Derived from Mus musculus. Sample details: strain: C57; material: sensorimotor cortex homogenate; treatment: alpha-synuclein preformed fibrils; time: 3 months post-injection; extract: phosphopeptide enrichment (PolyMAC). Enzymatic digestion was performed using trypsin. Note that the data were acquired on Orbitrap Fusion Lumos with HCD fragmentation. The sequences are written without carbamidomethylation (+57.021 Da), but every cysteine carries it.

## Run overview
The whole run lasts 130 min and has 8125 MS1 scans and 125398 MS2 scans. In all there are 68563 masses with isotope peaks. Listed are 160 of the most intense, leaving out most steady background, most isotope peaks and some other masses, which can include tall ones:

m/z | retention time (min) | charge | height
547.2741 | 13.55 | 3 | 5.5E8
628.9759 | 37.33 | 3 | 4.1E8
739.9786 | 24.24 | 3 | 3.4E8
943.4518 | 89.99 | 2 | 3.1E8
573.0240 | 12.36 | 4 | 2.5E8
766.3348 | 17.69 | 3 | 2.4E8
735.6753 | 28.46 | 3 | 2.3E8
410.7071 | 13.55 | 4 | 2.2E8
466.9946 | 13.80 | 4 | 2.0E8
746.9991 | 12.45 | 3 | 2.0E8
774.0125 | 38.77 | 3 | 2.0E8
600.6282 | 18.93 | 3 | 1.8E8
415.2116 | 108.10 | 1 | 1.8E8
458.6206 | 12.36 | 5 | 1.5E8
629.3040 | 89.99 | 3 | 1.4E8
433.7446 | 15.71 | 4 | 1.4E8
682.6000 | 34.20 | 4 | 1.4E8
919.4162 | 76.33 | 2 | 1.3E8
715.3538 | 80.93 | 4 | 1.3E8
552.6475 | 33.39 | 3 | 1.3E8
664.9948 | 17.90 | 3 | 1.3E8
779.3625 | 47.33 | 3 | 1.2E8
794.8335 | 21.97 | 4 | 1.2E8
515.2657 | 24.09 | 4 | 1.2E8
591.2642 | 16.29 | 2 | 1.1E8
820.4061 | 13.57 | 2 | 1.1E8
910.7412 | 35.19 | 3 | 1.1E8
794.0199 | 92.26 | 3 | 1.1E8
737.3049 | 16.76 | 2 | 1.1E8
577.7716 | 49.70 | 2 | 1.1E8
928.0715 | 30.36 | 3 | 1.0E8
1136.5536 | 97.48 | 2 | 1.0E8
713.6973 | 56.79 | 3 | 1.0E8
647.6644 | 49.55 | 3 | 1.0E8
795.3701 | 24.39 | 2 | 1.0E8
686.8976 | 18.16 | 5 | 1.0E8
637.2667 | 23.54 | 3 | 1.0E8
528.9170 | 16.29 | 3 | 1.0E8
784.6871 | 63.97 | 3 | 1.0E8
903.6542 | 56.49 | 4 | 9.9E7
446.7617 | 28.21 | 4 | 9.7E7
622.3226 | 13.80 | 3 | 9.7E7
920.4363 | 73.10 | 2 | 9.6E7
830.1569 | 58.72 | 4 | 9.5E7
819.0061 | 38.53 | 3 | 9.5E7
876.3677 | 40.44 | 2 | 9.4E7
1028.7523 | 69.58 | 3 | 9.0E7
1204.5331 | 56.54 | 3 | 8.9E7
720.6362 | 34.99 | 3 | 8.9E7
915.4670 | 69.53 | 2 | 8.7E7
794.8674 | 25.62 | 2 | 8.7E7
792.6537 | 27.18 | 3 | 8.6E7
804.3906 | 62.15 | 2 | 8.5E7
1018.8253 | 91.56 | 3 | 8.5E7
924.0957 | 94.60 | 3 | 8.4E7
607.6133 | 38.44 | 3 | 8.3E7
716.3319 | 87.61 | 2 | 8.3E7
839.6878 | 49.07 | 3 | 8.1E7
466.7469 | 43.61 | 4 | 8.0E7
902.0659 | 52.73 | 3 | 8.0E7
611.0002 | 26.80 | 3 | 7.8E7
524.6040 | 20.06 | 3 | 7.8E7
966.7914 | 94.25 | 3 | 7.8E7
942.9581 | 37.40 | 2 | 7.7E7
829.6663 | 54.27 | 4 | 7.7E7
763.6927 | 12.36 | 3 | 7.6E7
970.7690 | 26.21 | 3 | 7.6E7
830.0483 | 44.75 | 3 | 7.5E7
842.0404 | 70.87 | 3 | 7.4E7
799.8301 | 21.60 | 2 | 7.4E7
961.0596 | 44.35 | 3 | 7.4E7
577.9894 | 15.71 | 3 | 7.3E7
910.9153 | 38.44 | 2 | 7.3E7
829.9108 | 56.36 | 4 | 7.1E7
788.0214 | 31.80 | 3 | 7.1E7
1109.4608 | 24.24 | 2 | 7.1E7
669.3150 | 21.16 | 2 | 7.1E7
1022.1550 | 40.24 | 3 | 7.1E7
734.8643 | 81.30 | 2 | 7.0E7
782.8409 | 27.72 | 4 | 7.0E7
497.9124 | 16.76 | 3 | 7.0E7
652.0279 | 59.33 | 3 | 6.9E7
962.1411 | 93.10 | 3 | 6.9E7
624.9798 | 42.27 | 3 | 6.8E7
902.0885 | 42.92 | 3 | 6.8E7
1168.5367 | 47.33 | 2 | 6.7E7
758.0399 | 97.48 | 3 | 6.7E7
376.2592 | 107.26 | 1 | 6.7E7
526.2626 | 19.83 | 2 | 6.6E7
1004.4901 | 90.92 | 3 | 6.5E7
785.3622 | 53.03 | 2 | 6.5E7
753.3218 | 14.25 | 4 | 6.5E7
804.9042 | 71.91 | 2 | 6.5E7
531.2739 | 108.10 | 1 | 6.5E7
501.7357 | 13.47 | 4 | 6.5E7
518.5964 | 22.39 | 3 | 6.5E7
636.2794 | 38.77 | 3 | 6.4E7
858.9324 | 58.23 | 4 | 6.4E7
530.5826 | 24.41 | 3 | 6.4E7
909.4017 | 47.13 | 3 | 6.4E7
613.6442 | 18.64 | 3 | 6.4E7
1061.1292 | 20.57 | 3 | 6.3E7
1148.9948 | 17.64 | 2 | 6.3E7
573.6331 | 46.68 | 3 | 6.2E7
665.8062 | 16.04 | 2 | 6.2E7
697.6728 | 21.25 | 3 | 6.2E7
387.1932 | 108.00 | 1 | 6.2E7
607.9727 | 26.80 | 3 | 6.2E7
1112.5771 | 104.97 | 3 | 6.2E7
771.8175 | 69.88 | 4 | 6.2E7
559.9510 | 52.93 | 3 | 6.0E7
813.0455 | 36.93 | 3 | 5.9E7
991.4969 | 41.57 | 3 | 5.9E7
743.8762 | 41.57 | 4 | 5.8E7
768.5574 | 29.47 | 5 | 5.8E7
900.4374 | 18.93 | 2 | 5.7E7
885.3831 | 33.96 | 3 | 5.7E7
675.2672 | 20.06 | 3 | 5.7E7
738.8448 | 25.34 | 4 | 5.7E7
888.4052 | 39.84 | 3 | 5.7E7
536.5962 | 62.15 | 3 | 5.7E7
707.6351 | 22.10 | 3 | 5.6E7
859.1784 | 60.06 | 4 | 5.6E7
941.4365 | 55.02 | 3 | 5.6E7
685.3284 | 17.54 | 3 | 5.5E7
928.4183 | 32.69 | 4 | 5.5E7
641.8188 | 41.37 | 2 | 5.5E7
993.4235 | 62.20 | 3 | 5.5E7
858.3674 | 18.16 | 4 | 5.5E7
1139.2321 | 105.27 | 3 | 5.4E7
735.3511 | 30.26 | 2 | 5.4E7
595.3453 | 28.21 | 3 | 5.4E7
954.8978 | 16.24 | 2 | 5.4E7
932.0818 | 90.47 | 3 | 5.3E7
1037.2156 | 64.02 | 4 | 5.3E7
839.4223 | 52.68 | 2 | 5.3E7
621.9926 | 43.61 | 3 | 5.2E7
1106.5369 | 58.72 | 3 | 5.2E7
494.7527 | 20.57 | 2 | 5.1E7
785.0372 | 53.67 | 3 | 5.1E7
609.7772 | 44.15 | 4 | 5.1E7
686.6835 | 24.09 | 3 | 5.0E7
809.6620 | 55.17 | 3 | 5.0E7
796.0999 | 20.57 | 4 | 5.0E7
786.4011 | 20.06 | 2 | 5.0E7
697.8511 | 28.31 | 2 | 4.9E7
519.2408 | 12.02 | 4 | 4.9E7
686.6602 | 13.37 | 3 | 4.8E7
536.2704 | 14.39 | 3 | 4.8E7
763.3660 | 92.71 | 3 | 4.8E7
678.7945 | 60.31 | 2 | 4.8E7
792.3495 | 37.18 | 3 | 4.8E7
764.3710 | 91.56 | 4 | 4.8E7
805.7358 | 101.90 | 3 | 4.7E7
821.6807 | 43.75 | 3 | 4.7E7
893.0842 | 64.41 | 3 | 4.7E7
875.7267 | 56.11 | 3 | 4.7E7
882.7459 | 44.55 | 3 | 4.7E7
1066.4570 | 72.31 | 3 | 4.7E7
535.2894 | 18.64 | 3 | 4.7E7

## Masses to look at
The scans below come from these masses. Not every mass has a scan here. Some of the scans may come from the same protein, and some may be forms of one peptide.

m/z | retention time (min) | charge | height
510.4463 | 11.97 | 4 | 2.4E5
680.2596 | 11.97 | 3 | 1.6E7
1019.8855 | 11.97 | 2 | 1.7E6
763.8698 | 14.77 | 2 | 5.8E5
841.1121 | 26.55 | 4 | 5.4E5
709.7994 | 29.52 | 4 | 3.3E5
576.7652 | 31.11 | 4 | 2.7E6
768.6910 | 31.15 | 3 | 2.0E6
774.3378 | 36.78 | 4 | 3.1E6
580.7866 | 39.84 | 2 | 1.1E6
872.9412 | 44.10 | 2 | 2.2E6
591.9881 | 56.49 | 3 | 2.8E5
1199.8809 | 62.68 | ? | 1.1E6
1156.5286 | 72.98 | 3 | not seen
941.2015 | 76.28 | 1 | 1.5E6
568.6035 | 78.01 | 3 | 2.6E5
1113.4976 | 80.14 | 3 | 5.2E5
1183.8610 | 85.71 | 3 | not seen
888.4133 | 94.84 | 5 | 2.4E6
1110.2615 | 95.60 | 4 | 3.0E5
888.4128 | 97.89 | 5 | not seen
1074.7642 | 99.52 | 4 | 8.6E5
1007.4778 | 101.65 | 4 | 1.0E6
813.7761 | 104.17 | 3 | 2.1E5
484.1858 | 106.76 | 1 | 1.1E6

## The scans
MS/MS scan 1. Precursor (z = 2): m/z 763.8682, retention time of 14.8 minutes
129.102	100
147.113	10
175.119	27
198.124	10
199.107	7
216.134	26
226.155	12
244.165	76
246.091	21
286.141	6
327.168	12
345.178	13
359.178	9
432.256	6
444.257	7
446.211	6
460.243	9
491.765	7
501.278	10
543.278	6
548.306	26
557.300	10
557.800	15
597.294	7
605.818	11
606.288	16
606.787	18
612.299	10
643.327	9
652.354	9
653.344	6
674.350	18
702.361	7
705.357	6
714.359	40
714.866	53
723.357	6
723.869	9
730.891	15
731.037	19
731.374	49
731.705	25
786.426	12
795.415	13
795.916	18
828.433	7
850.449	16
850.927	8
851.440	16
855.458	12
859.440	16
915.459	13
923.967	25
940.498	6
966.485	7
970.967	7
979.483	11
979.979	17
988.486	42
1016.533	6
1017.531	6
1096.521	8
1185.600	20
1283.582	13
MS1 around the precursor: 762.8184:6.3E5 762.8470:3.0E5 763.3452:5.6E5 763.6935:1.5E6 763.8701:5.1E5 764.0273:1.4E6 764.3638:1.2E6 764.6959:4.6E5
Candidate sequences:
1) MNLSKS(ph)PTKTDPK (good, 85%)
2) MNLSKSPT(ph)KTDPK (speculative, 10%)
Too few site-determining ions to place the modification firmly.
From: DBIRD complex subunit ZNF326 (Znf326, O88291)
Fragment matches for the leading candidate:
- 129.102: y1-H2O
- 244.165: y2
- 714.866: precursor-H3PO4++
- 246.091: b2
- 1185.600: b11-H3PO4
- 1283.582: b11
- 345.178: internal KTD
- 786.426: y7
- 855.458: y8-H3PO4
- 226.155: y2-H2O
- 327.168: internal KTD-H2O
- 147.113: y1
- 643.327: b6-H3PO4
- 460.243: y4
- 359.178: b3
- 543.278: internal PTKTD
- 446.211: b4

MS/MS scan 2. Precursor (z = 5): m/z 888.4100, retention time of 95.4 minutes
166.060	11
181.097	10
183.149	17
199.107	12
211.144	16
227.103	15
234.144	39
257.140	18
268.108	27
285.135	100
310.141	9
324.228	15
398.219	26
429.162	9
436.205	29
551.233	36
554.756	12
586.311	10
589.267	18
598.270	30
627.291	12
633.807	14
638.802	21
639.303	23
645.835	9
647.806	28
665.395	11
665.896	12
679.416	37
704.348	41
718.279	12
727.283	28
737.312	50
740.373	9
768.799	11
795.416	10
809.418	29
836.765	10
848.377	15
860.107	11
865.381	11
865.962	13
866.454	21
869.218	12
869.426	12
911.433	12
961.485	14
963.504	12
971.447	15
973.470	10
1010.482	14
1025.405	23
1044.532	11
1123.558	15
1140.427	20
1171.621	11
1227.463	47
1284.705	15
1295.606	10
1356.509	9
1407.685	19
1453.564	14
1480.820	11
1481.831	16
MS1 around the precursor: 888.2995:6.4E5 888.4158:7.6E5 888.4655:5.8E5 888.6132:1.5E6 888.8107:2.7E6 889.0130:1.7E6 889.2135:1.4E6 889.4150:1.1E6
Candidate sequences:
1) FHLNDLACHSVLPLLLTSSHHNALLT(ph)PESDCQWDSDSK (fair, 75%)
2) FHLNDLACHSVLPLLLTS(ph)SHHNALLTPESDCQWDSDSK (speculative, 10%)
3) FHLNDLACHSVLPLLLTSS(ph)HHNALLTPESDCQWDSDSK (speculative, 5%)
4) FHLNDLACHSVLPLLLT(ph)SSHHNALLTPESDCQWDSDSK (speculative, 5%)
Too few site-determining ions to place the modification firmly.
From: DmX-like protein 2 (Dmxl2, Q8BPN8)
Fragment matches for the leading candidate:
- 285.135: b2
- 737.312: y6
- 1227.463: y10
- 704.348: b12++
- 234.144: y2
- 551.233: y5
- 598.270: b10++
- 436.205: y4
- 809.418: b14++
- 647.806: b11++
- 727.283: y12++
- 398.219: b3
- 639.303: b11-NH3++
- 1025.405: y8
- 638.802: b11-H2O++
- 1140.427: y9
- 1407.685: b12
- 257.140: a2
- 589.267: b10-H2O++
- 183.149: internal LP-CO
- 211.144: internal LP
- 227.103: internal PE
- 324.228: internal LPL
- 971.447: b8
- 1453.564: y12
- 865.962: b15++
- 199.107: internal PE-CO
- 554.756: b9++
- 627.291: b5
- 718.279: y12-H2O++
- 860.107: b23+++
- 865.381: y7
- 768.799: y13-H3PO4++
- 740.373: b6
- 429.162: internal PESD
- 1356.509: y11

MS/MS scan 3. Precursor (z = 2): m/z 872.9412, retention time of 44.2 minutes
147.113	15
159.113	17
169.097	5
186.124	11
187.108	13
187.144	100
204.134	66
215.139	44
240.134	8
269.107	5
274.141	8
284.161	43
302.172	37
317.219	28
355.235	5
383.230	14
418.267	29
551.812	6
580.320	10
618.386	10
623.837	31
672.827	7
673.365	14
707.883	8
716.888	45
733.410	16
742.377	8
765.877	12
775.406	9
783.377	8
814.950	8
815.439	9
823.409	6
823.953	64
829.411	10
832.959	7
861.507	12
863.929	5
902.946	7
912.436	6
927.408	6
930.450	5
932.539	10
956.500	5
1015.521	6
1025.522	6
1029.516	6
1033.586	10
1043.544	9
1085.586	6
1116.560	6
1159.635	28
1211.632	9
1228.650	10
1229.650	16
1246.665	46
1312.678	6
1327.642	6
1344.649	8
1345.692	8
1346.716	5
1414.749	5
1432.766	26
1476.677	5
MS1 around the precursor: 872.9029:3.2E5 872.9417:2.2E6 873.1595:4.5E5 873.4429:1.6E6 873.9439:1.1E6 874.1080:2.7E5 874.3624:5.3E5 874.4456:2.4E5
Candidate sequences:
1) TISVSGS(ph)TAKDTVTIGK (good, 95%)
From: DmX-like protein 2 (Dmxl2, Q8BPN8)
Fragment matches:
- 187.144: a2
- 204.134: y2
- 823.953: precursor-H3PO4++
- 1246.665: y13-H3PO4
- 716.888: y15-H3PO4++
- 215.139: b2
- 284.161: b3-H2O
- 302.172: b3
- 623.837: y13-H3PO4++
- 418.267: y4
- 1159.635: y12-H3PO4
- 317.219: y3
- 1432.766: y15-H3PO4
- 1229.650: b13-H3PO4
- 733.410: y7
- 147.113: y1
- 383.230: b4-H2O
- 673.365: y14-H3PO4++
- 187.108: y2-NH3
- 765.877: y15++
- 861.507: y8
- 186.124: y2-H2O
- 1033.586: y10
- 580.320: y12-H3PO4++
- 932.539: y9
- 618.386: y6
- 1344.649: y13
- 274.141: internal SVS
- 672.827: y13++
- 1029.516: b11-H3PO4
- 551.812: y11-H3PO4++
- 863.929: precursor-H2O++

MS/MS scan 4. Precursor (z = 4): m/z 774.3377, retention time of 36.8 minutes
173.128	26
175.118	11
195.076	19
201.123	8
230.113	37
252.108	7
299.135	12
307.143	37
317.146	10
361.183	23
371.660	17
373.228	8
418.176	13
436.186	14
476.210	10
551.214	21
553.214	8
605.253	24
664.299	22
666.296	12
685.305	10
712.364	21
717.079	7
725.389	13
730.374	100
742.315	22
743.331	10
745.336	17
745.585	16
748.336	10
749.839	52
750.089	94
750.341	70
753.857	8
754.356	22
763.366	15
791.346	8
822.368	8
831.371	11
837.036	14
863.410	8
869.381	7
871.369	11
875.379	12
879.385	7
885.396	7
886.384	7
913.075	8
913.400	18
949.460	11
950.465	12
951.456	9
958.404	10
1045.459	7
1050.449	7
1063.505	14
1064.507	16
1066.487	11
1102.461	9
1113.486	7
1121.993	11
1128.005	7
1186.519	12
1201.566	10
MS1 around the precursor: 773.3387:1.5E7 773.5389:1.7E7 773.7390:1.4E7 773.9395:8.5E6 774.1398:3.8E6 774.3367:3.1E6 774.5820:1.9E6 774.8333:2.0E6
Candidate sequences:
1) MKLDHELSLDRES(ph)EAGTGSSEHEDGER (speculative, 30%)
2) MKLDHELS(ph)LDRESEAGTGSSEHEDGER (speculative, 30%)
3) MKLDHELSLDRESEAGT(ph)GSSEHEDGER (speculative, 15%)
4) MKLDHELSLDRESEAGTGS(ph)SEHEDGER (speculative, 10%)
5) something unlisted (speculative, 15%)
Too few site-determining ions to place the modification firmly.
From: DmX-like protein 2 (Dmxl2, Q8BPN8)
Fragment matches for the leading candidate:
- 750.089: precursor-H3PO4++++ iso1
- 750.341: precursor-H3PO4++++ iso2
- 749.839: precursor-H3PO4++++
- 230.113: internal AGT
- 605.253: y5
- 361.183: y3
- 754.356: b6
- 742.315: y6
- 371.660: y6++
- 1063.505: b20-H3PO4++
- 436.186: y7++
- 1186.519: y22-H3PO4++
- 1121.993: y21-H3PO4++
- 175.118: y1
- 871.369: y7
- 476.210: y4
- 373.228: b3
- 1128.005: b21-H3PO4++

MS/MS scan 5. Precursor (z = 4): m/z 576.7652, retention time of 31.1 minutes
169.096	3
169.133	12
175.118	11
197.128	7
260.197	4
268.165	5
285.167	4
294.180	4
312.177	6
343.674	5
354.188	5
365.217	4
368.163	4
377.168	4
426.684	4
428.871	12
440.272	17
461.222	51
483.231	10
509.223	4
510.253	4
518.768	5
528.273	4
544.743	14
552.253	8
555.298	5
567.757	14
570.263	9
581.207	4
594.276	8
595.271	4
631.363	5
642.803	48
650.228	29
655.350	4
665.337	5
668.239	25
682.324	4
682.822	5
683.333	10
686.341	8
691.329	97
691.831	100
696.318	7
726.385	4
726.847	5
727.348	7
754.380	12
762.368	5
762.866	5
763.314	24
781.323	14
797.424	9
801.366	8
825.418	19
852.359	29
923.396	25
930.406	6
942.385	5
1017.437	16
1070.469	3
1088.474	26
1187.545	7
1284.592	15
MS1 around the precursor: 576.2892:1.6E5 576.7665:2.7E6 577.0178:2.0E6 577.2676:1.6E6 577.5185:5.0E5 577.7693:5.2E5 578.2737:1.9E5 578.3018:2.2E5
Candidate sequences:
1) RQS(ph)ESIAAPPVASEDMDKHR (firm, 99%)
From: DmX-like protein 2 (Dmxl2, Q8BPN8)
Fragment matches:
- 691.831: y12++ iso1
- 691.329: y12++
- 461.222: y12+++
- 642.803: y11++
- 650.228: b5-H2O
- 852.359: b7
- 1088.474: y9
- 668.239: b5
- 923.396: b8
- 763.314: b6-H2O
- 825.418: b8-H3PO4
- 440.272: y3
- 1017.437: y8
- 1284.592: y11
- 781.323: b6
- 544.743: y9++
- 754.380: b7-H3PO4
- 169.133: internal PV-CO
- 428.871: y11+++
- 175.118: y1
- 483.231: b4-H3PO4
- 570.263: b5-H3PO4
- 686.341: y5
- 594.276: y10++
- 801.366: y6
- 197.128: internal PV
- 1187.545: y10
- 727.348: y13++ iso1
- 930.406: y7
- 312.177: y2
- 682.822: y12-NH3++
- 555.298: y4
- 268.165: internal PVA
- 354.188: b3-H3PO4
- 762.866: y14++ iso1
- 762.368: y14++
- 343.674: y5++
- 726.847: y13++
- 365.217: internal APPV
- 509.223: y8++
- 426.684: b7++
- 294.180: internal PPV
- 285.167: b2
- 581.207: b4
- 682.324: y12-H2O++
- 1070.469: y9-H2O
- 169.096: internal AP

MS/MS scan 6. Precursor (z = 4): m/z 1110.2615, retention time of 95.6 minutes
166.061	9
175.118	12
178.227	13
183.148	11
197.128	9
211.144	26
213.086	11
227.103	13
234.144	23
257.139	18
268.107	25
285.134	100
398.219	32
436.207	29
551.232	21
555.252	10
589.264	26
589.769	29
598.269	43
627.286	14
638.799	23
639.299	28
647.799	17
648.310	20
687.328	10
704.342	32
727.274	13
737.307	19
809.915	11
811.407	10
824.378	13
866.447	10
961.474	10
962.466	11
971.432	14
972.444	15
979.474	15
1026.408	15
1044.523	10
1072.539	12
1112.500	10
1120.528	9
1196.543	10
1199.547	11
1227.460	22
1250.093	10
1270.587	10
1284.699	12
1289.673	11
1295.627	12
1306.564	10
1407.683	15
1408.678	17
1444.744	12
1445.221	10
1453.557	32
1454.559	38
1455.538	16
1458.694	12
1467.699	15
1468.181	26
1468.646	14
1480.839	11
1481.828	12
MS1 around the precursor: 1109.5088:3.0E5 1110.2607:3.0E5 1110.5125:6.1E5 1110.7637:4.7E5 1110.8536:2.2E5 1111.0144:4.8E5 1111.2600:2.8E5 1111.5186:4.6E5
Candidate sequences:
1) FHLNDLACHSVLPLLLTSSHHNALLT(ph)PESDCQWDSDSK (tentative, 50%)
2) FHLNDLACHSVLPLLLTS(ph)SHHNALLTPESDCQWDSDSK (speculative, 15%)
3) FHLNDLACHSVLPLLLTSS(ph)HHNALLTPESDCQWDSDSK (speculative, 15%)
4) FHLNDLACHSVLPLLLT(ph)SSHHNALLTPESDCQWDSDSK (speculative, 10%)
Too few site-determining ions to place the modification firmly.
From: DmX-like protein 2 (Dmxl2, Q8BPN8)
Fragment matches for the leading candidate:
- 285.134: b2
- 598.269: b10++
- 1454.559: y12 iso1
- 1453.557: y12
- 398.219: b3
- 704.342: b12++
- 589.769: b10-H2O++ iso1
- 436.207: y4
- 639.299: b11-NH3++
- 211.144: internal LP
- 589.264: b10-H2O++
- 234.144: y2
- 638.799: b11-H2O++
- 1227.460: y10
- 551.232: y5
- 737.307: y6
- 257.139: a2
- 647.799: b11++
- 1408.678: b12 iso1
- 972.444: b8 iso1
- 1407.683: b12
- 627.286: b5
- 971.432: b8
- 727.274: y12++
- 227.103: internal PE
- 183.148: internal LP-CO
- 1289.673: b23++
- 811.407: b7

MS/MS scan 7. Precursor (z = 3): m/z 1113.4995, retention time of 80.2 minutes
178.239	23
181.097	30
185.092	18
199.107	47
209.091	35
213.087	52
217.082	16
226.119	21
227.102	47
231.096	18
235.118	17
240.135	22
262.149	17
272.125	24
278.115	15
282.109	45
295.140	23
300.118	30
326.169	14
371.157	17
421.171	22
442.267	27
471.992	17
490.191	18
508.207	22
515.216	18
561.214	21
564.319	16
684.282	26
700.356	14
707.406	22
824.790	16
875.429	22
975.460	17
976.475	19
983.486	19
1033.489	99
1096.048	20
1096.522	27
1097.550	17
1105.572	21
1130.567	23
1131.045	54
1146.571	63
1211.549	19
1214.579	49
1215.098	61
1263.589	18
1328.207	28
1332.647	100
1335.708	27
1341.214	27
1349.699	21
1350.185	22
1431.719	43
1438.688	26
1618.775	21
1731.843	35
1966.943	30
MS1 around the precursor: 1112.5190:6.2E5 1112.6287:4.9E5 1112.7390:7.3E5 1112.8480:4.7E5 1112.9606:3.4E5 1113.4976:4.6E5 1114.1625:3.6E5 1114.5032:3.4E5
Candidate sequences:
1) EPPDSATDPAS(ph)PQPHNWVWLGTNQEELSR (good, 90%)
From: Transmembrane protein 132A (Tmem132a, Q922P8)
Fragment matches:
- 1332.647: y11
- 1033.489: y9
- 1146.571: y10
- 213.087: internal PD
- 1214.579: y21-H3PO4++
- 227.102: b2
- 199.107: a2
- 282.109: internal PDS-H2O
- 1431.719: y12
- 1731.843: y14
- 209.091: b2-H2O
- 300.118: internal PDS
- 1130.567: y19-H3PO4++
- 508.207: b5-H2O
- 875.429: y7
- 421.171: b4-H2O
- 226.119: internal PQ
- 1096.048: y18++
- 976.475: y8
- 983.486: y16++
- 185.092: internal PD-CO
- 1263.589: y21++
- 371.157: internal PDSA
- 235.118: internal PH
- 262.149: y2
- 217.082: internal TD

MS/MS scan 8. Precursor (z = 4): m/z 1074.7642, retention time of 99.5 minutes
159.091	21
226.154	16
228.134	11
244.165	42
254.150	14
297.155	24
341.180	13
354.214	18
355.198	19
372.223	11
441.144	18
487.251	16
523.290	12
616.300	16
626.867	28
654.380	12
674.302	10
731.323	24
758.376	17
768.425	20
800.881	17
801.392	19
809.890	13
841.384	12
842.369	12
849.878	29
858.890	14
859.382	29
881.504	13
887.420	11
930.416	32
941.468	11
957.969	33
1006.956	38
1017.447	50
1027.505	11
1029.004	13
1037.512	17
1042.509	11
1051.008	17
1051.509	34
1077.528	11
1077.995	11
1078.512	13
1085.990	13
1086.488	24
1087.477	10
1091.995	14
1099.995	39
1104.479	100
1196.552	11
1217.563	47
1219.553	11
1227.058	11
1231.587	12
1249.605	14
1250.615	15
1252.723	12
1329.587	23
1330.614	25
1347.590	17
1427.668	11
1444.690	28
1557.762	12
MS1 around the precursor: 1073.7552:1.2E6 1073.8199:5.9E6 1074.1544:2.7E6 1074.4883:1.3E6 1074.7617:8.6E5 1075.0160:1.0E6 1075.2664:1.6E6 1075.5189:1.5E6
Candidate sequences:
1) LRTES(ph)IEEHATPNSAPAQWPGVSSLINLLSSAQDEDQPK (tentative, 60%)
2) LRT(ph)ESIEEHATPNSAPAQWPGVSSLINLLSSAQDEDQPK (speculative, 20%)
3) LRTESIEEHAT(ph)PNSAPAQWPGVSSLINLLSSAQDEDQPK (speculative, 5%)
Too few site-determining ions to place the modification firmly.
From: DmX-like protein 2 (Dmxl2, Q8BPN8)
Fragment matches for the leading candidate:
- 1104.479: y10
- 1017.447: y9
- 1217.563: y11
- 244.165: y2
- 1099.995: b19++
- 1006.956: b18++
- 1051.509: b19-H3PO4++ iso1
- 957.969: b18-H3PO4++
- 930.416: y8
- 859.382: y7
- 849.878: b15-H2O++
- 1444.690: y13
- 731.323: y6
- 297.155: internal PAQ
- 1329.587: b11-H2O
- 159.091: W immonium
- 355.198: y3-NH3
- 354.214: b3-NH3
- 1051.008: b19-H3PO4++
- 1347.590: b11
- 487.251: y4
- 226.154: y2-H2O
- 1250.615: b11-H3PO4 iso1
- 1249.605: b11-H3PO4
- 254.150: internal PGV
- 858.890: b15++
- 341.180: internal PGVS
- 809.890: b15-H3PO4++
- 1557.762: y14
- 228.134: internal IN
- 1077.528: b9-H3PO4
- 1427.668: y13-NH3
- 372.223: y3
- 674.302: b11++

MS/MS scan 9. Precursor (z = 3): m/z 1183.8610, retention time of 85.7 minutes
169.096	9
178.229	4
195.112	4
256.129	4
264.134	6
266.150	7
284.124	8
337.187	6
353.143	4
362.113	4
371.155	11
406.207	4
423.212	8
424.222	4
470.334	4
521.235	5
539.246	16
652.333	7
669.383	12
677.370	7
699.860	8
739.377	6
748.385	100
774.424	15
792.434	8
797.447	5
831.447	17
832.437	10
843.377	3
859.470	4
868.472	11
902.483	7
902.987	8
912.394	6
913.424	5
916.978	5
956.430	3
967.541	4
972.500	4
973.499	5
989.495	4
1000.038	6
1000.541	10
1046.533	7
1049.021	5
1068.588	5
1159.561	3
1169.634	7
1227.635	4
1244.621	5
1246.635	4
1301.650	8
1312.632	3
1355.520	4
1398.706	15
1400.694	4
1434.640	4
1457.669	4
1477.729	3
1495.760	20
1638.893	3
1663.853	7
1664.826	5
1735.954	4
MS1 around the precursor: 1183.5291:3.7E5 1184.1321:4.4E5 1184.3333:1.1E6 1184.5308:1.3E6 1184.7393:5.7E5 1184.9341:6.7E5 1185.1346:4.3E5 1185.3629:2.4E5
Candidate sequences:
1) LS(ph)EEGQEDSGPEDPPS(ph)PPTGTLTTAVQPFHLR (tentative, 55%)
2) LSEEGQEDS(ph)GPEDPPS(ph)PPTGTLTTAVQPFHLR (speculative, 35%)
Too few site-determining ions to place the modification firmly.
From: U5 small nuclear ribonucleoprotein TSSC4 (Tssc4, Q9JHE7)
Fragment matches for the leading candidate:
- 669.383: y5
- 868.472: y16++
- 1000.541: y19-H3PO4++ iso1
- 902.987: y17-H3PO4++
- 1169.634: y10
- 1000.038: y19-H3PO4++
- 1049.021: y19++
- 1068.588: y9
- 797.447: y6
- 859.470: y16-H2O++
- 1355.520: b13-H3PO4
- 967.541: y8
- 1735.954: y16
- 1638.893: y15

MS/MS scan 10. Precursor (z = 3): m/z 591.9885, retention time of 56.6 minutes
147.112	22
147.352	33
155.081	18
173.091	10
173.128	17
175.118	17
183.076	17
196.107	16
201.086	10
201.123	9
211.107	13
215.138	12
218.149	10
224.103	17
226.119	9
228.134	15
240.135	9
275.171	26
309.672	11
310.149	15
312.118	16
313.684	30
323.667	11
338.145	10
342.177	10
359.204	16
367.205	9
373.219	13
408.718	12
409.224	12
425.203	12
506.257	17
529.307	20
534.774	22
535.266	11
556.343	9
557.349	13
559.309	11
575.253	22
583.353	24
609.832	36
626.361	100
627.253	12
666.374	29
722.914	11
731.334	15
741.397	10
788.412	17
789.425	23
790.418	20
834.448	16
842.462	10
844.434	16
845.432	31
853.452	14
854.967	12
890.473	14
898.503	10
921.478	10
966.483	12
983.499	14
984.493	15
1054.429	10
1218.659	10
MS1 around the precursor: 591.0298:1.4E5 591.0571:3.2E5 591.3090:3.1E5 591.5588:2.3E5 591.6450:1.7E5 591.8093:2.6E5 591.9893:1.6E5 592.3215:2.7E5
Candidate sequences:
1) EAELLTNLQHEHIVK (firm, 99%)
From: NT-3 growth factor receptor (Ntrk3, Q6VNS1) (or a close relative)
Fragment matches:
- 609.832: y10++
- 666.374: y11++
- 147.112: y1
- 183.076: b2-H2O
- 312.118: b3-H2O
- 890.473: y7
- 425.203: b4-H2O
- 559.309: y9++
- 722.914: y12++
- 1218.659: y10
- 201.086: b2
- 173.091: a2
Apparently also in the isolation window: HIVLSGGSTMYPGLPSR [z=3] - y1 175.118, y3 359.204, y5 529.307, y6 626.361, y7 789.425, b10 983.499

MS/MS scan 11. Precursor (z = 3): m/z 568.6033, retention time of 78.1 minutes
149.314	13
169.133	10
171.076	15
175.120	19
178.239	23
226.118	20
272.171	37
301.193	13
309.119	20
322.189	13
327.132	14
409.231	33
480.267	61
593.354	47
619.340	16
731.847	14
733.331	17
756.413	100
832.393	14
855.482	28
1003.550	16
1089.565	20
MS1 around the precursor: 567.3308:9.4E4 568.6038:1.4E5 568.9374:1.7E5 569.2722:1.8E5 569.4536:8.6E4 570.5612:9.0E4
Candidate sequences:
1) AS(ph)TQFSFVYLAHPR (tentative, 50%)
2) AST(ph)QFSFVYLAHPR (speculative, 35%)
3) ASTQFS(ph)FVYLAHPR (speculative, 10%)
Too few site-determining ions to place the modification firmly.
From: DmX-like protein 2 (Dmxl2, Q8BPN8)
Fragment matches for the leading candidate:
- 756.413: y6
- 480.267: y4
- 593.354: y5
- 272.171: y2
- 409.231: y3
- 855.482: y7
- 175.120: y1
- 322.189: internal LAH

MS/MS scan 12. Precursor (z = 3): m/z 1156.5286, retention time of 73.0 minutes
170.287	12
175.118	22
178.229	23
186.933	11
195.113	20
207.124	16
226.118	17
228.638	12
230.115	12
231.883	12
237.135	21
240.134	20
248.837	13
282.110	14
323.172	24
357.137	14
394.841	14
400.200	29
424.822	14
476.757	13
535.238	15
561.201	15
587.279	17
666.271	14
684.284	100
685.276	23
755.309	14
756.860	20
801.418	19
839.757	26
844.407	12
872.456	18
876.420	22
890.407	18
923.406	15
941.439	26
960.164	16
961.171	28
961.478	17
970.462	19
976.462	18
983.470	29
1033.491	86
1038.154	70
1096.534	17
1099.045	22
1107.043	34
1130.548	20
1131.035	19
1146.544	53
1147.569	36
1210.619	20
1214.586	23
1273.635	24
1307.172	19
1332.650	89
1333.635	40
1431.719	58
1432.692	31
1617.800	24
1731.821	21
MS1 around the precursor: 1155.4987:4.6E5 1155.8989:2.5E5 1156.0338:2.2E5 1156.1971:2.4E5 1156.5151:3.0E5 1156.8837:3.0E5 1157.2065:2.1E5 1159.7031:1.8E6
Candidate sequences:
1) KEPPDSATDPAS(ph)PQPHNWVWLGTNQEELSR at M+1 (fair, 80%)
2) something unlisted (speculative, 20%)
From: Transmembrane protein 132A (Tmem132a, Q922P8), if the peptide is right
Fragment matches:
- 1332.650: y11
- 1033.491: y9
- 1431.719: y12
- 983.470: y16++
- 941.439: b9
- 323.172: internal PQP
- 1617.800: y13
- 1214.586: y21-H3PO4++
- 175.118: y1
- 876.420: b17-H3PO4++
- 1731.821: y14
- 1130.548: y19-H3PO4++
- 240.134: b2-H2O
- 976.462: y8
- 923.406: b9-H2O
- 535.238: internal PHNW
- 561.201: internal PAS(ph)PQ

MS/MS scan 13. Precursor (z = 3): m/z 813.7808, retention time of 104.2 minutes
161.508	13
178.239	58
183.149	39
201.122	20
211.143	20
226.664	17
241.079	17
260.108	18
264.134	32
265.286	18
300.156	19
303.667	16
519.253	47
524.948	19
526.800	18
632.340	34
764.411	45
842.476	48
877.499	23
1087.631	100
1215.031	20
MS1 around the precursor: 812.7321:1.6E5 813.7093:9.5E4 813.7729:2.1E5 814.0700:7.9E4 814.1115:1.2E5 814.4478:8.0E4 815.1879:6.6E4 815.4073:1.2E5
Candidate sequences:
1) (pyro)-QLQS(ph)PLPLPTTLPLLSASIASTK (good, 85%)
2) something unlisted (speculative, 15%)
From: DmX-like protein 2 (Dmxl2, Q8BPN8)
Fragment matches:
- 1087.631: y11
- 842.476: b8-H3PO4
- 519.253: b5-H3PO4
- 764.411: y8
- 183.149: internal PL-CO
- 632.340: b6-H3PO4
- 877.499: y9
- 201.122: internal LS
- 211.143: internal PL
- 300.156: internal PTT

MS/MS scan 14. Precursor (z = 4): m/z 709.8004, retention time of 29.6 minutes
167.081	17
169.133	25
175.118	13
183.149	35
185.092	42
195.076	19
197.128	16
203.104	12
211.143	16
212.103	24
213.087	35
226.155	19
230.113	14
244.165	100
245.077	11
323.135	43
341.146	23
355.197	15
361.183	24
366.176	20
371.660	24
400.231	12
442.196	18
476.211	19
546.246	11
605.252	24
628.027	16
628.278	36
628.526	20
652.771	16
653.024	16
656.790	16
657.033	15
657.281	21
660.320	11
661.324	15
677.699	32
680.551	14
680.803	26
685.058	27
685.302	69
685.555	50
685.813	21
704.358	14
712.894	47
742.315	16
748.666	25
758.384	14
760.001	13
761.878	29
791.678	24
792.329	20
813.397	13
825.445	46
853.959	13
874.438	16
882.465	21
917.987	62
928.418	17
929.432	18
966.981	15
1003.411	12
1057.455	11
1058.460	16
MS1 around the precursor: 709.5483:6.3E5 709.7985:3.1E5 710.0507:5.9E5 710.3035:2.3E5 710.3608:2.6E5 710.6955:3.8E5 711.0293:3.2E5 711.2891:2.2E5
Candidate sequences:
1) LDHELS(ph)LDRESEAGTGSSEHEDGER at M+1 (tentative, 40%)
2) LDHELSLDRESEAGTGSS(ph)EHEDGER at M+1 (speculative, 15%)
3) LDHELSLDRESEAGT(ph)GSSEHEDGER at M+1 (speculative, 15%)
4) LDHELSLDRESEAGTGS(ph)SEHEDGER at M+1 (speculative, 10%)
5) something unlisted (speculative, 20%)
Too few site-determining ions to place the modification firmly.
From: DmX-like protein 2 (Dmxl2, Q8BPN8), if the peptide is right
Fragment matches for the leading candidate:
- 685.302: precursor-H3PO4++++ iso1
- 685.555: precursor-H3PO4++++ iso2
- 685.058: precursor-H3PO4++++
- 361.183: y3
- 605.252: y5
- 371.660: y6++
- 657.281: y13-H2O++
- 366.176: b3
- 476.211: y4
- 742.315: y6
- 175.118: y1
- 1003.411: b8

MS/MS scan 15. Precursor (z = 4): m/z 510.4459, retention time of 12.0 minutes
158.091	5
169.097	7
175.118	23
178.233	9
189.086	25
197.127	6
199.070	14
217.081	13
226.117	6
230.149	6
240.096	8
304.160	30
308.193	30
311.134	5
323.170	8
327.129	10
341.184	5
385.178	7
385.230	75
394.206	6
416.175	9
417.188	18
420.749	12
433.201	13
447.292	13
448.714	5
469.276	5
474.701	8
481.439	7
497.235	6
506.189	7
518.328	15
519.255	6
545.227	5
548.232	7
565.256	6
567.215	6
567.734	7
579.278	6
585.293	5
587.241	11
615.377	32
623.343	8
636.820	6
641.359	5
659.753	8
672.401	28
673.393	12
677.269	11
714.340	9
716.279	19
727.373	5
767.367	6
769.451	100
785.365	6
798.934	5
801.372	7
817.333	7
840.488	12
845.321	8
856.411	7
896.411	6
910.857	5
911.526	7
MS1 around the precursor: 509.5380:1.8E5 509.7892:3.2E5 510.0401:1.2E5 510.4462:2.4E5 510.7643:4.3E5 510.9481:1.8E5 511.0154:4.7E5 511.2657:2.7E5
Candidate sequences:
1) QLDHES(ph)DDADREDEER (firm, 99%)
From: DmX-like protein 2 (Dmxl2, Q8BPN8)
Fragment matches:
- 304.160: y2
- 175.118: y1
- 417.188: y6++
- 433.201: y3
- 677.269: y5
- 416.175: y3-NH3
- 474.701: y7++
- 659.753: y11-H3PO4++
- 548.232: y4
- 567.734: y9++
- 506.189: precursor-NH3++++
- 158.091: y1-NH3

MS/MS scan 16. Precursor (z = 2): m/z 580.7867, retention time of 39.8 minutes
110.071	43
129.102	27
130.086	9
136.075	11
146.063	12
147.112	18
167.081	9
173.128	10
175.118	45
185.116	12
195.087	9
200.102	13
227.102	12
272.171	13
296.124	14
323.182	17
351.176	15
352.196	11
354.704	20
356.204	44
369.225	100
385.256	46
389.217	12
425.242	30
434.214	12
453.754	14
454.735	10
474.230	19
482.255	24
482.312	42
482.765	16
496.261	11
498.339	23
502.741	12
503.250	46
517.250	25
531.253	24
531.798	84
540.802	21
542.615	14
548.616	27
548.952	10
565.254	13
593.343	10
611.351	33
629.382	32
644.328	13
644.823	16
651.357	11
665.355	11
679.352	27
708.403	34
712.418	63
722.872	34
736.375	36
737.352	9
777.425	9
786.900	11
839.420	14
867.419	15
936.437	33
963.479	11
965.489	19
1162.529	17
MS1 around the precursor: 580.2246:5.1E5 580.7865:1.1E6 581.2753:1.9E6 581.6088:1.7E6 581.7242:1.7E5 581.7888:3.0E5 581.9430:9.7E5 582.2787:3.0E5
Candidate sequences:
1) VGGHT(ph)MLPIR (firm, 99%)
From: NT-3 growth factor receptor (Ntrk3, Q6VNS1) (or a close relative)
Fragment matches:
- 531.798: precursor-H3PO4++
- 712.418: y6-H3PO4
- 385.256: y3
- 175.118: y1
- 110.071: H immonium
- 629.382: y5
- 425.242: y7-H3PO4++
- 129.102: a2
- 531.253: y9++
- 498.339: y4
- 474.230: y7++
- 323.182: a4
- 351.176: b4
- 453.754: y8-H3PO4++
- 565.254: b6-H3PO4
- 502.741: y8++
- 434.214: b5-H3PO4

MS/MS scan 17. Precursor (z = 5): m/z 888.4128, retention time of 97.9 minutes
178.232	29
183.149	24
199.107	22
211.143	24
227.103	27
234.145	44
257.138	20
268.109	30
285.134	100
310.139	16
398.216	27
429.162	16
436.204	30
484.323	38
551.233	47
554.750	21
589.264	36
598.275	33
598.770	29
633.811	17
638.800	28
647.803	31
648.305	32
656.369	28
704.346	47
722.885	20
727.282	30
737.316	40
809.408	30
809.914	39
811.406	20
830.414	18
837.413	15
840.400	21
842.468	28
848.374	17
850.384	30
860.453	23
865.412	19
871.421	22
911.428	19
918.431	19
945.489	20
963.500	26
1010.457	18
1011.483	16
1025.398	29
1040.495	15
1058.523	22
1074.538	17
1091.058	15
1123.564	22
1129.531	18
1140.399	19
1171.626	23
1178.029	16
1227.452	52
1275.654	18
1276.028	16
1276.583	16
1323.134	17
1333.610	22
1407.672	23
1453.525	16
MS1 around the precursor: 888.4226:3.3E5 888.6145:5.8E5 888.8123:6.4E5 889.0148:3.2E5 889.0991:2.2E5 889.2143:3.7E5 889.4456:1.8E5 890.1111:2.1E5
Candidate sequences:
1) FHLNDLACHSVLPLLLTSSHHNALLT(ph)PESDCQWDSDSK (speculative, 35%)
2) FHLNDLACHSVLPLLLTS(ph)SHHNALLTPESDCQWDSDSK (speculative, 20%)
3) FHLNDLACHSVLPLLLT(ph)SSHHNALLTPESDCQWDSDSK (speculative, 15%)
4) FHLNDLACHSVLPLLLTSS(ph)HHNALLTPESDCQWDSDSK (speculative, 15%)
Too few site-determining ions to place the modification firmly.
From: DmX-like protein 2 (Dmxl2, Q8BPN8)
Fragment matches for the leading candidate:
- 285.134: b2
- 1227.452: y10
- 704.346: b12++
- 551.233: y5
- 234.145: y2
- 737.316: y6
- 809.914: b14++ iso1
- 589.264: b10-H2O++
- 598.275: b10++
- 648.305: b11++ iso1
- 647.803: b11++
- 436.204: y4
- 809.408: b14++
- 727.282: y12++
- 1025.398: y8
- 638.800: b11-H2O++
- 398.216: b3
- 227.103: internal PE
- 183.149: internal LP-CO
- 211.143: internal LP
- 1407.672: b12
- 199.107: internal PE-CO
- 554.750: b9++
- 811.406: b7
- 257.138: a2
- 1453.525: y12
- 429.162: internal PESD
- 1276.583: b11-H2O

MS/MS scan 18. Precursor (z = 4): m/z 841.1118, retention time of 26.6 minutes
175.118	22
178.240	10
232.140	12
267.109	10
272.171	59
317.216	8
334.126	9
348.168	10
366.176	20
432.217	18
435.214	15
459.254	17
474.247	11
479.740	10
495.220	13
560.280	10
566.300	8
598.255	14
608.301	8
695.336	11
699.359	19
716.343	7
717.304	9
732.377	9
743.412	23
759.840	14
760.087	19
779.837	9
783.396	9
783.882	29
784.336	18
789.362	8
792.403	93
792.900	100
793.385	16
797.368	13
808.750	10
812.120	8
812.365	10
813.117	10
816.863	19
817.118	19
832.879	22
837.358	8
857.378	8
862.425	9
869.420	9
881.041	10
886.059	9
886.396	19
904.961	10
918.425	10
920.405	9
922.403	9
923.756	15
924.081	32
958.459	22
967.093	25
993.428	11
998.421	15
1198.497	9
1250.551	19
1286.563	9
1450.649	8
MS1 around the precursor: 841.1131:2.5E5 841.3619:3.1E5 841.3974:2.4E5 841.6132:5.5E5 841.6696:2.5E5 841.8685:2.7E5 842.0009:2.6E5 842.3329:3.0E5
Candidate sequences:
1) LDHELSLDRESEAGTGSSEHEDGEREGS(ph)PR (good, 90%)
From: DmX-like protein 2 (Dmxl2, Q8BPN8)
Fragment matches:
- 272.171: y2
- 175.118: y1
- 366.176: b3
- 1250.551: y11-H3PO4
- 435.214: y8-H3PO4++
- 495.220: b4
- 695.336: b6
- 348.168: b6++
- 920.405: y18-H3PO4++
- 869.420: y8-H3PO4
- 608.301: b5

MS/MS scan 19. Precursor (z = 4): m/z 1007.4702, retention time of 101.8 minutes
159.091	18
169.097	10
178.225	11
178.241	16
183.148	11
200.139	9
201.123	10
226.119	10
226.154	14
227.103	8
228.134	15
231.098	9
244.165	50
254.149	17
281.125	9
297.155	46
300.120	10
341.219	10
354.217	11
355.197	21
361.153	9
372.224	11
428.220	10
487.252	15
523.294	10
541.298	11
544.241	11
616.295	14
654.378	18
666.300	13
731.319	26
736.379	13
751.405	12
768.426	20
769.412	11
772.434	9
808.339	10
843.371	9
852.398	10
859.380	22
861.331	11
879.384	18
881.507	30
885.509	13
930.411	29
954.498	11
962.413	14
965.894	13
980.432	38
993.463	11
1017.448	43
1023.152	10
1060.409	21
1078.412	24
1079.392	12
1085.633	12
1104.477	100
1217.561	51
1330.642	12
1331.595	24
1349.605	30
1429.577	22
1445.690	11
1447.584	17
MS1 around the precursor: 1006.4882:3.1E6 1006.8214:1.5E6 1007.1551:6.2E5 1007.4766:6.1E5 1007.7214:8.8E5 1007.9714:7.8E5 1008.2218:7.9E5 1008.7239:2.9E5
Candidate sequences:
1) TES(ph)IEEHATPNSAPAQWPGVSSLINLLSSAQDEDQPK (good, 90%)
2) TESIEEHAT(ph)PNSAPAQWPGVSSLINLLSSAQDEDQPK (speculative, 5%)
Too few site-determining ions to place the modification firmly.
From: DmX-like protein 2 (Dmxl2, Q8BPN8)
Fragment matches for the leading candidate:
- 1104.477: y10
- 1217.561: y11
- 244.165: y2
- 297.155: internal PAQ
- 1017.448: y9
- 980.432: b9-H3PO4
- 1349.605: b13-H3PO4
- 930.411: y8
- 731.319: y6
- 1078.412: b9
- 859.380: y7
- 1429.577: b13-H2O
- 355.197: y3-NH3
- 1060.409: b9-H2O
- 879.384: b8-H3PO4
- 159.091: W immonium
- 254.149: internal PGV
- 1447.584: b13
- 487.252: y4
- 228.134: internal IN
- 226.154: y2-H2O
- 616.295: y5
- 1330.642: y12
- 372.224: y3
- 541.298: internal PGVSSL
- 993.463: b19-H3PO4++
- 226.119: internal QP
- 201.123: internal SL
- 808.339: b15++
- 341.219: internal LIN
- 169.097: internal AP
- 300.120: b3-H3PO4
- 231.098: b2
- 200.139: internal IN-CO

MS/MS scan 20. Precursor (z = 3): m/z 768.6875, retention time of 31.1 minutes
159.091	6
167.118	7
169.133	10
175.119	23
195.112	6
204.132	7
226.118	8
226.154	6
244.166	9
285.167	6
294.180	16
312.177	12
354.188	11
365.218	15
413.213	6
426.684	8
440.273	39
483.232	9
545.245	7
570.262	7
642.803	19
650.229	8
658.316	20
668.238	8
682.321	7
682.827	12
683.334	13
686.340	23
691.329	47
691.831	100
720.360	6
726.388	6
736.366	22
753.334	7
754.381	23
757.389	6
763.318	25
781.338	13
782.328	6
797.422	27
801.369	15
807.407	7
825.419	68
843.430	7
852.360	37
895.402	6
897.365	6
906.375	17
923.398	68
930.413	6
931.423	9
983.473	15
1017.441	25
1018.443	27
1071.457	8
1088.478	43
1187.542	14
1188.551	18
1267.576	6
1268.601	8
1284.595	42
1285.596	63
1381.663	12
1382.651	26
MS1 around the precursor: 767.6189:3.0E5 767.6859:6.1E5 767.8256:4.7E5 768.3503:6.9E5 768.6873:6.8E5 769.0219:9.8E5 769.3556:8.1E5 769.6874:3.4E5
Same neutral mass as scan 5, at another charge and at about the same time. The peaks in common include scan 5's y6, y7, y8, y9, y10, y11, y11++ and y12++.
Candidate sequences:
1) RQS(ph)ESIAAPPVASEDMDKHR (good, 95%)
From: DmX-like protein 2 (Dmxl2, Q8BPN8)
Fragment matches:
- 923.398: b8
- 825.419: b8-H3PO4
- 1285.596: y11 iso1
- 691.329: y12++
- 1088.478: y9
- 1284.595: y11
- 440.273: y3
- 852.360: b7
- 1018.443: y8 iso1
- 763.318: b6-H2O
- 1017.441: y8
- 175.119: y1
- 754.381: b7-H3PO4
- 686.340: y5
- 642.803: y11++
- 1188.551: y10 iso1
- 906.375: b8-NH3
- 294.180: internal PPV
- 801.369: y6
- 365.218: internal APPV
- 1187.542: y10
- 312.177: y2
- 1381.663: y12
- 354.188: b3-H3PO4
- 483.232: b4-H3PO4
- 650.229: b5-H2O
- 668.238: b5
- 1071.457: y9-NH3
- 426.684: b7++
- 682.321: y12-H2O++
- 570.262: b5-H3PO4
- 167.118: internal PP-CO
- 413.213: b8-H3PO4++
- 195.112: internal PP
- 285.167: b2
- 895.402: a8
- 1267.576: y11-NH3
- 930.413: y7

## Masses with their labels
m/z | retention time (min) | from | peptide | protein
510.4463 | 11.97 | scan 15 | QLDHES(ph)DDADREDEER | Dmxl2
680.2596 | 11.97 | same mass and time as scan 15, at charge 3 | QLDHES(ph)DDADREDEER | Dmxl2
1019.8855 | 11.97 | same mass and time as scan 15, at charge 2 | QLDHES(ph)DDADREDEER | Dmxl2
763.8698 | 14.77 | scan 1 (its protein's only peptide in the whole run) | MNLSKS(ph)PTKTDPK (site uncertain) | Znf326 (rests on one peptide)
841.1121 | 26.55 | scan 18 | LDHELSLDRESEAGTGSSEHEDGEREGS(ph)PR | Dmxl2
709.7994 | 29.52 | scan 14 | LDHELS(ph)LDRESEAGTGSSEHEDGER at M+1 (only a guess) | Dmxl2, if the peptide is right
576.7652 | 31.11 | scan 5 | RQS(ph)ESIAAPPVASEDMDKHR | Dmxl2
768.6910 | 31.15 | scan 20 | RQS(ph)ESIAAPPVASEDMDKHR | Dmxl2
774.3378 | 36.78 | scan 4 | MKLDHELSLDRES(ph)EAGTGSSEHEDGER (site uncertain) | Dmxl2
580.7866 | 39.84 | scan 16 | VGGHT(ph)MLPIR | Ntrk3 (or a close relative)
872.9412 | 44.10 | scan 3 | TISVSGS(ph)TAKDTVTIGK | Dmxl2
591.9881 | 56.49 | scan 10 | EAELLTNLQHEHIVK | Ntrk3 (or a close relative)
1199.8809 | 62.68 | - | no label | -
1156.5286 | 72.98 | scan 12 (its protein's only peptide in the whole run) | KEPPDSATDPAS(ph)PQPHNWVWLGTNQEELSR at M+1 (uncertain) | Tmem132a, if the peptide is right (rests on one peptide)
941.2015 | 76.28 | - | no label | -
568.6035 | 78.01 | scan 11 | AS(ph)TQFSFVYLAHPR (site uncertain) | Dmxl2
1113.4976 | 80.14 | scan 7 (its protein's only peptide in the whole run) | EPPDSATDPAS(ph)PQPHNWVWLGTNQEELSR | Tmem132a (rests on one peptide)
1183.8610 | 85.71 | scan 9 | LS(ph)EEGQEDSGPEDPPS(ph)PPTGTLTTAVQPFHLR (site uncertain) | Tssc4
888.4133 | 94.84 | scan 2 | FHLNDLACHSVLPLLLTSSHHNALLT(ph)PESDCQWDSDSK (site uncertain) | Dmxl2
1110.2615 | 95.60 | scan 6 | FHLNDLACHSVLPLLLTSSHHNALLT(ph)PESDCQWDSDSK (site uncertain) | Dmxl2
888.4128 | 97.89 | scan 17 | FHLNDLACHSVLPLLLTSSHHNALLT(ph)PESDCQWDSDSK (site uncertain) | Dmxl2
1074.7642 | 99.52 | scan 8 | LRTES(ph)IEEHATPNSAPAQWPGVSSLINLLSSAQDEDQPK (site uncertain) | Dmxl2
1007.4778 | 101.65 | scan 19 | TES(ph)IEEHATPNSAPAQWPGVSSLINLLSSAQDEDQPK (site uncertain) | Dmxl2
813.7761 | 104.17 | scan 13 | (pyro)-QLQS(ph)PLPLPTTLPLLSASIASTK | Dmxl2
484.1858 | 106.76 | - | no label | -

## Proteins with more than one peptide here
- Scans 2, 3, 4, 5, 6, 8, 11, 13, 15, 17, 18, 19 and 20: 10 peptides of DmX-like protein 2 (Dmxl2, Q8BPN8). These scans cover residues 220-233, 418-433, 444-475, 650-687, 1397-1413, 2189-2211, 2296-2334 and 2392-2411 of its 3032 residues. Scan 14 may belong here too.
- Scans 10 and 16: 2 peptides of NT-3 growth factor receptor (Ntrk3, Q6VNS1). These scans cover residues 588-602 and 712-721 of its 825 residues. Each could also come from a close relative.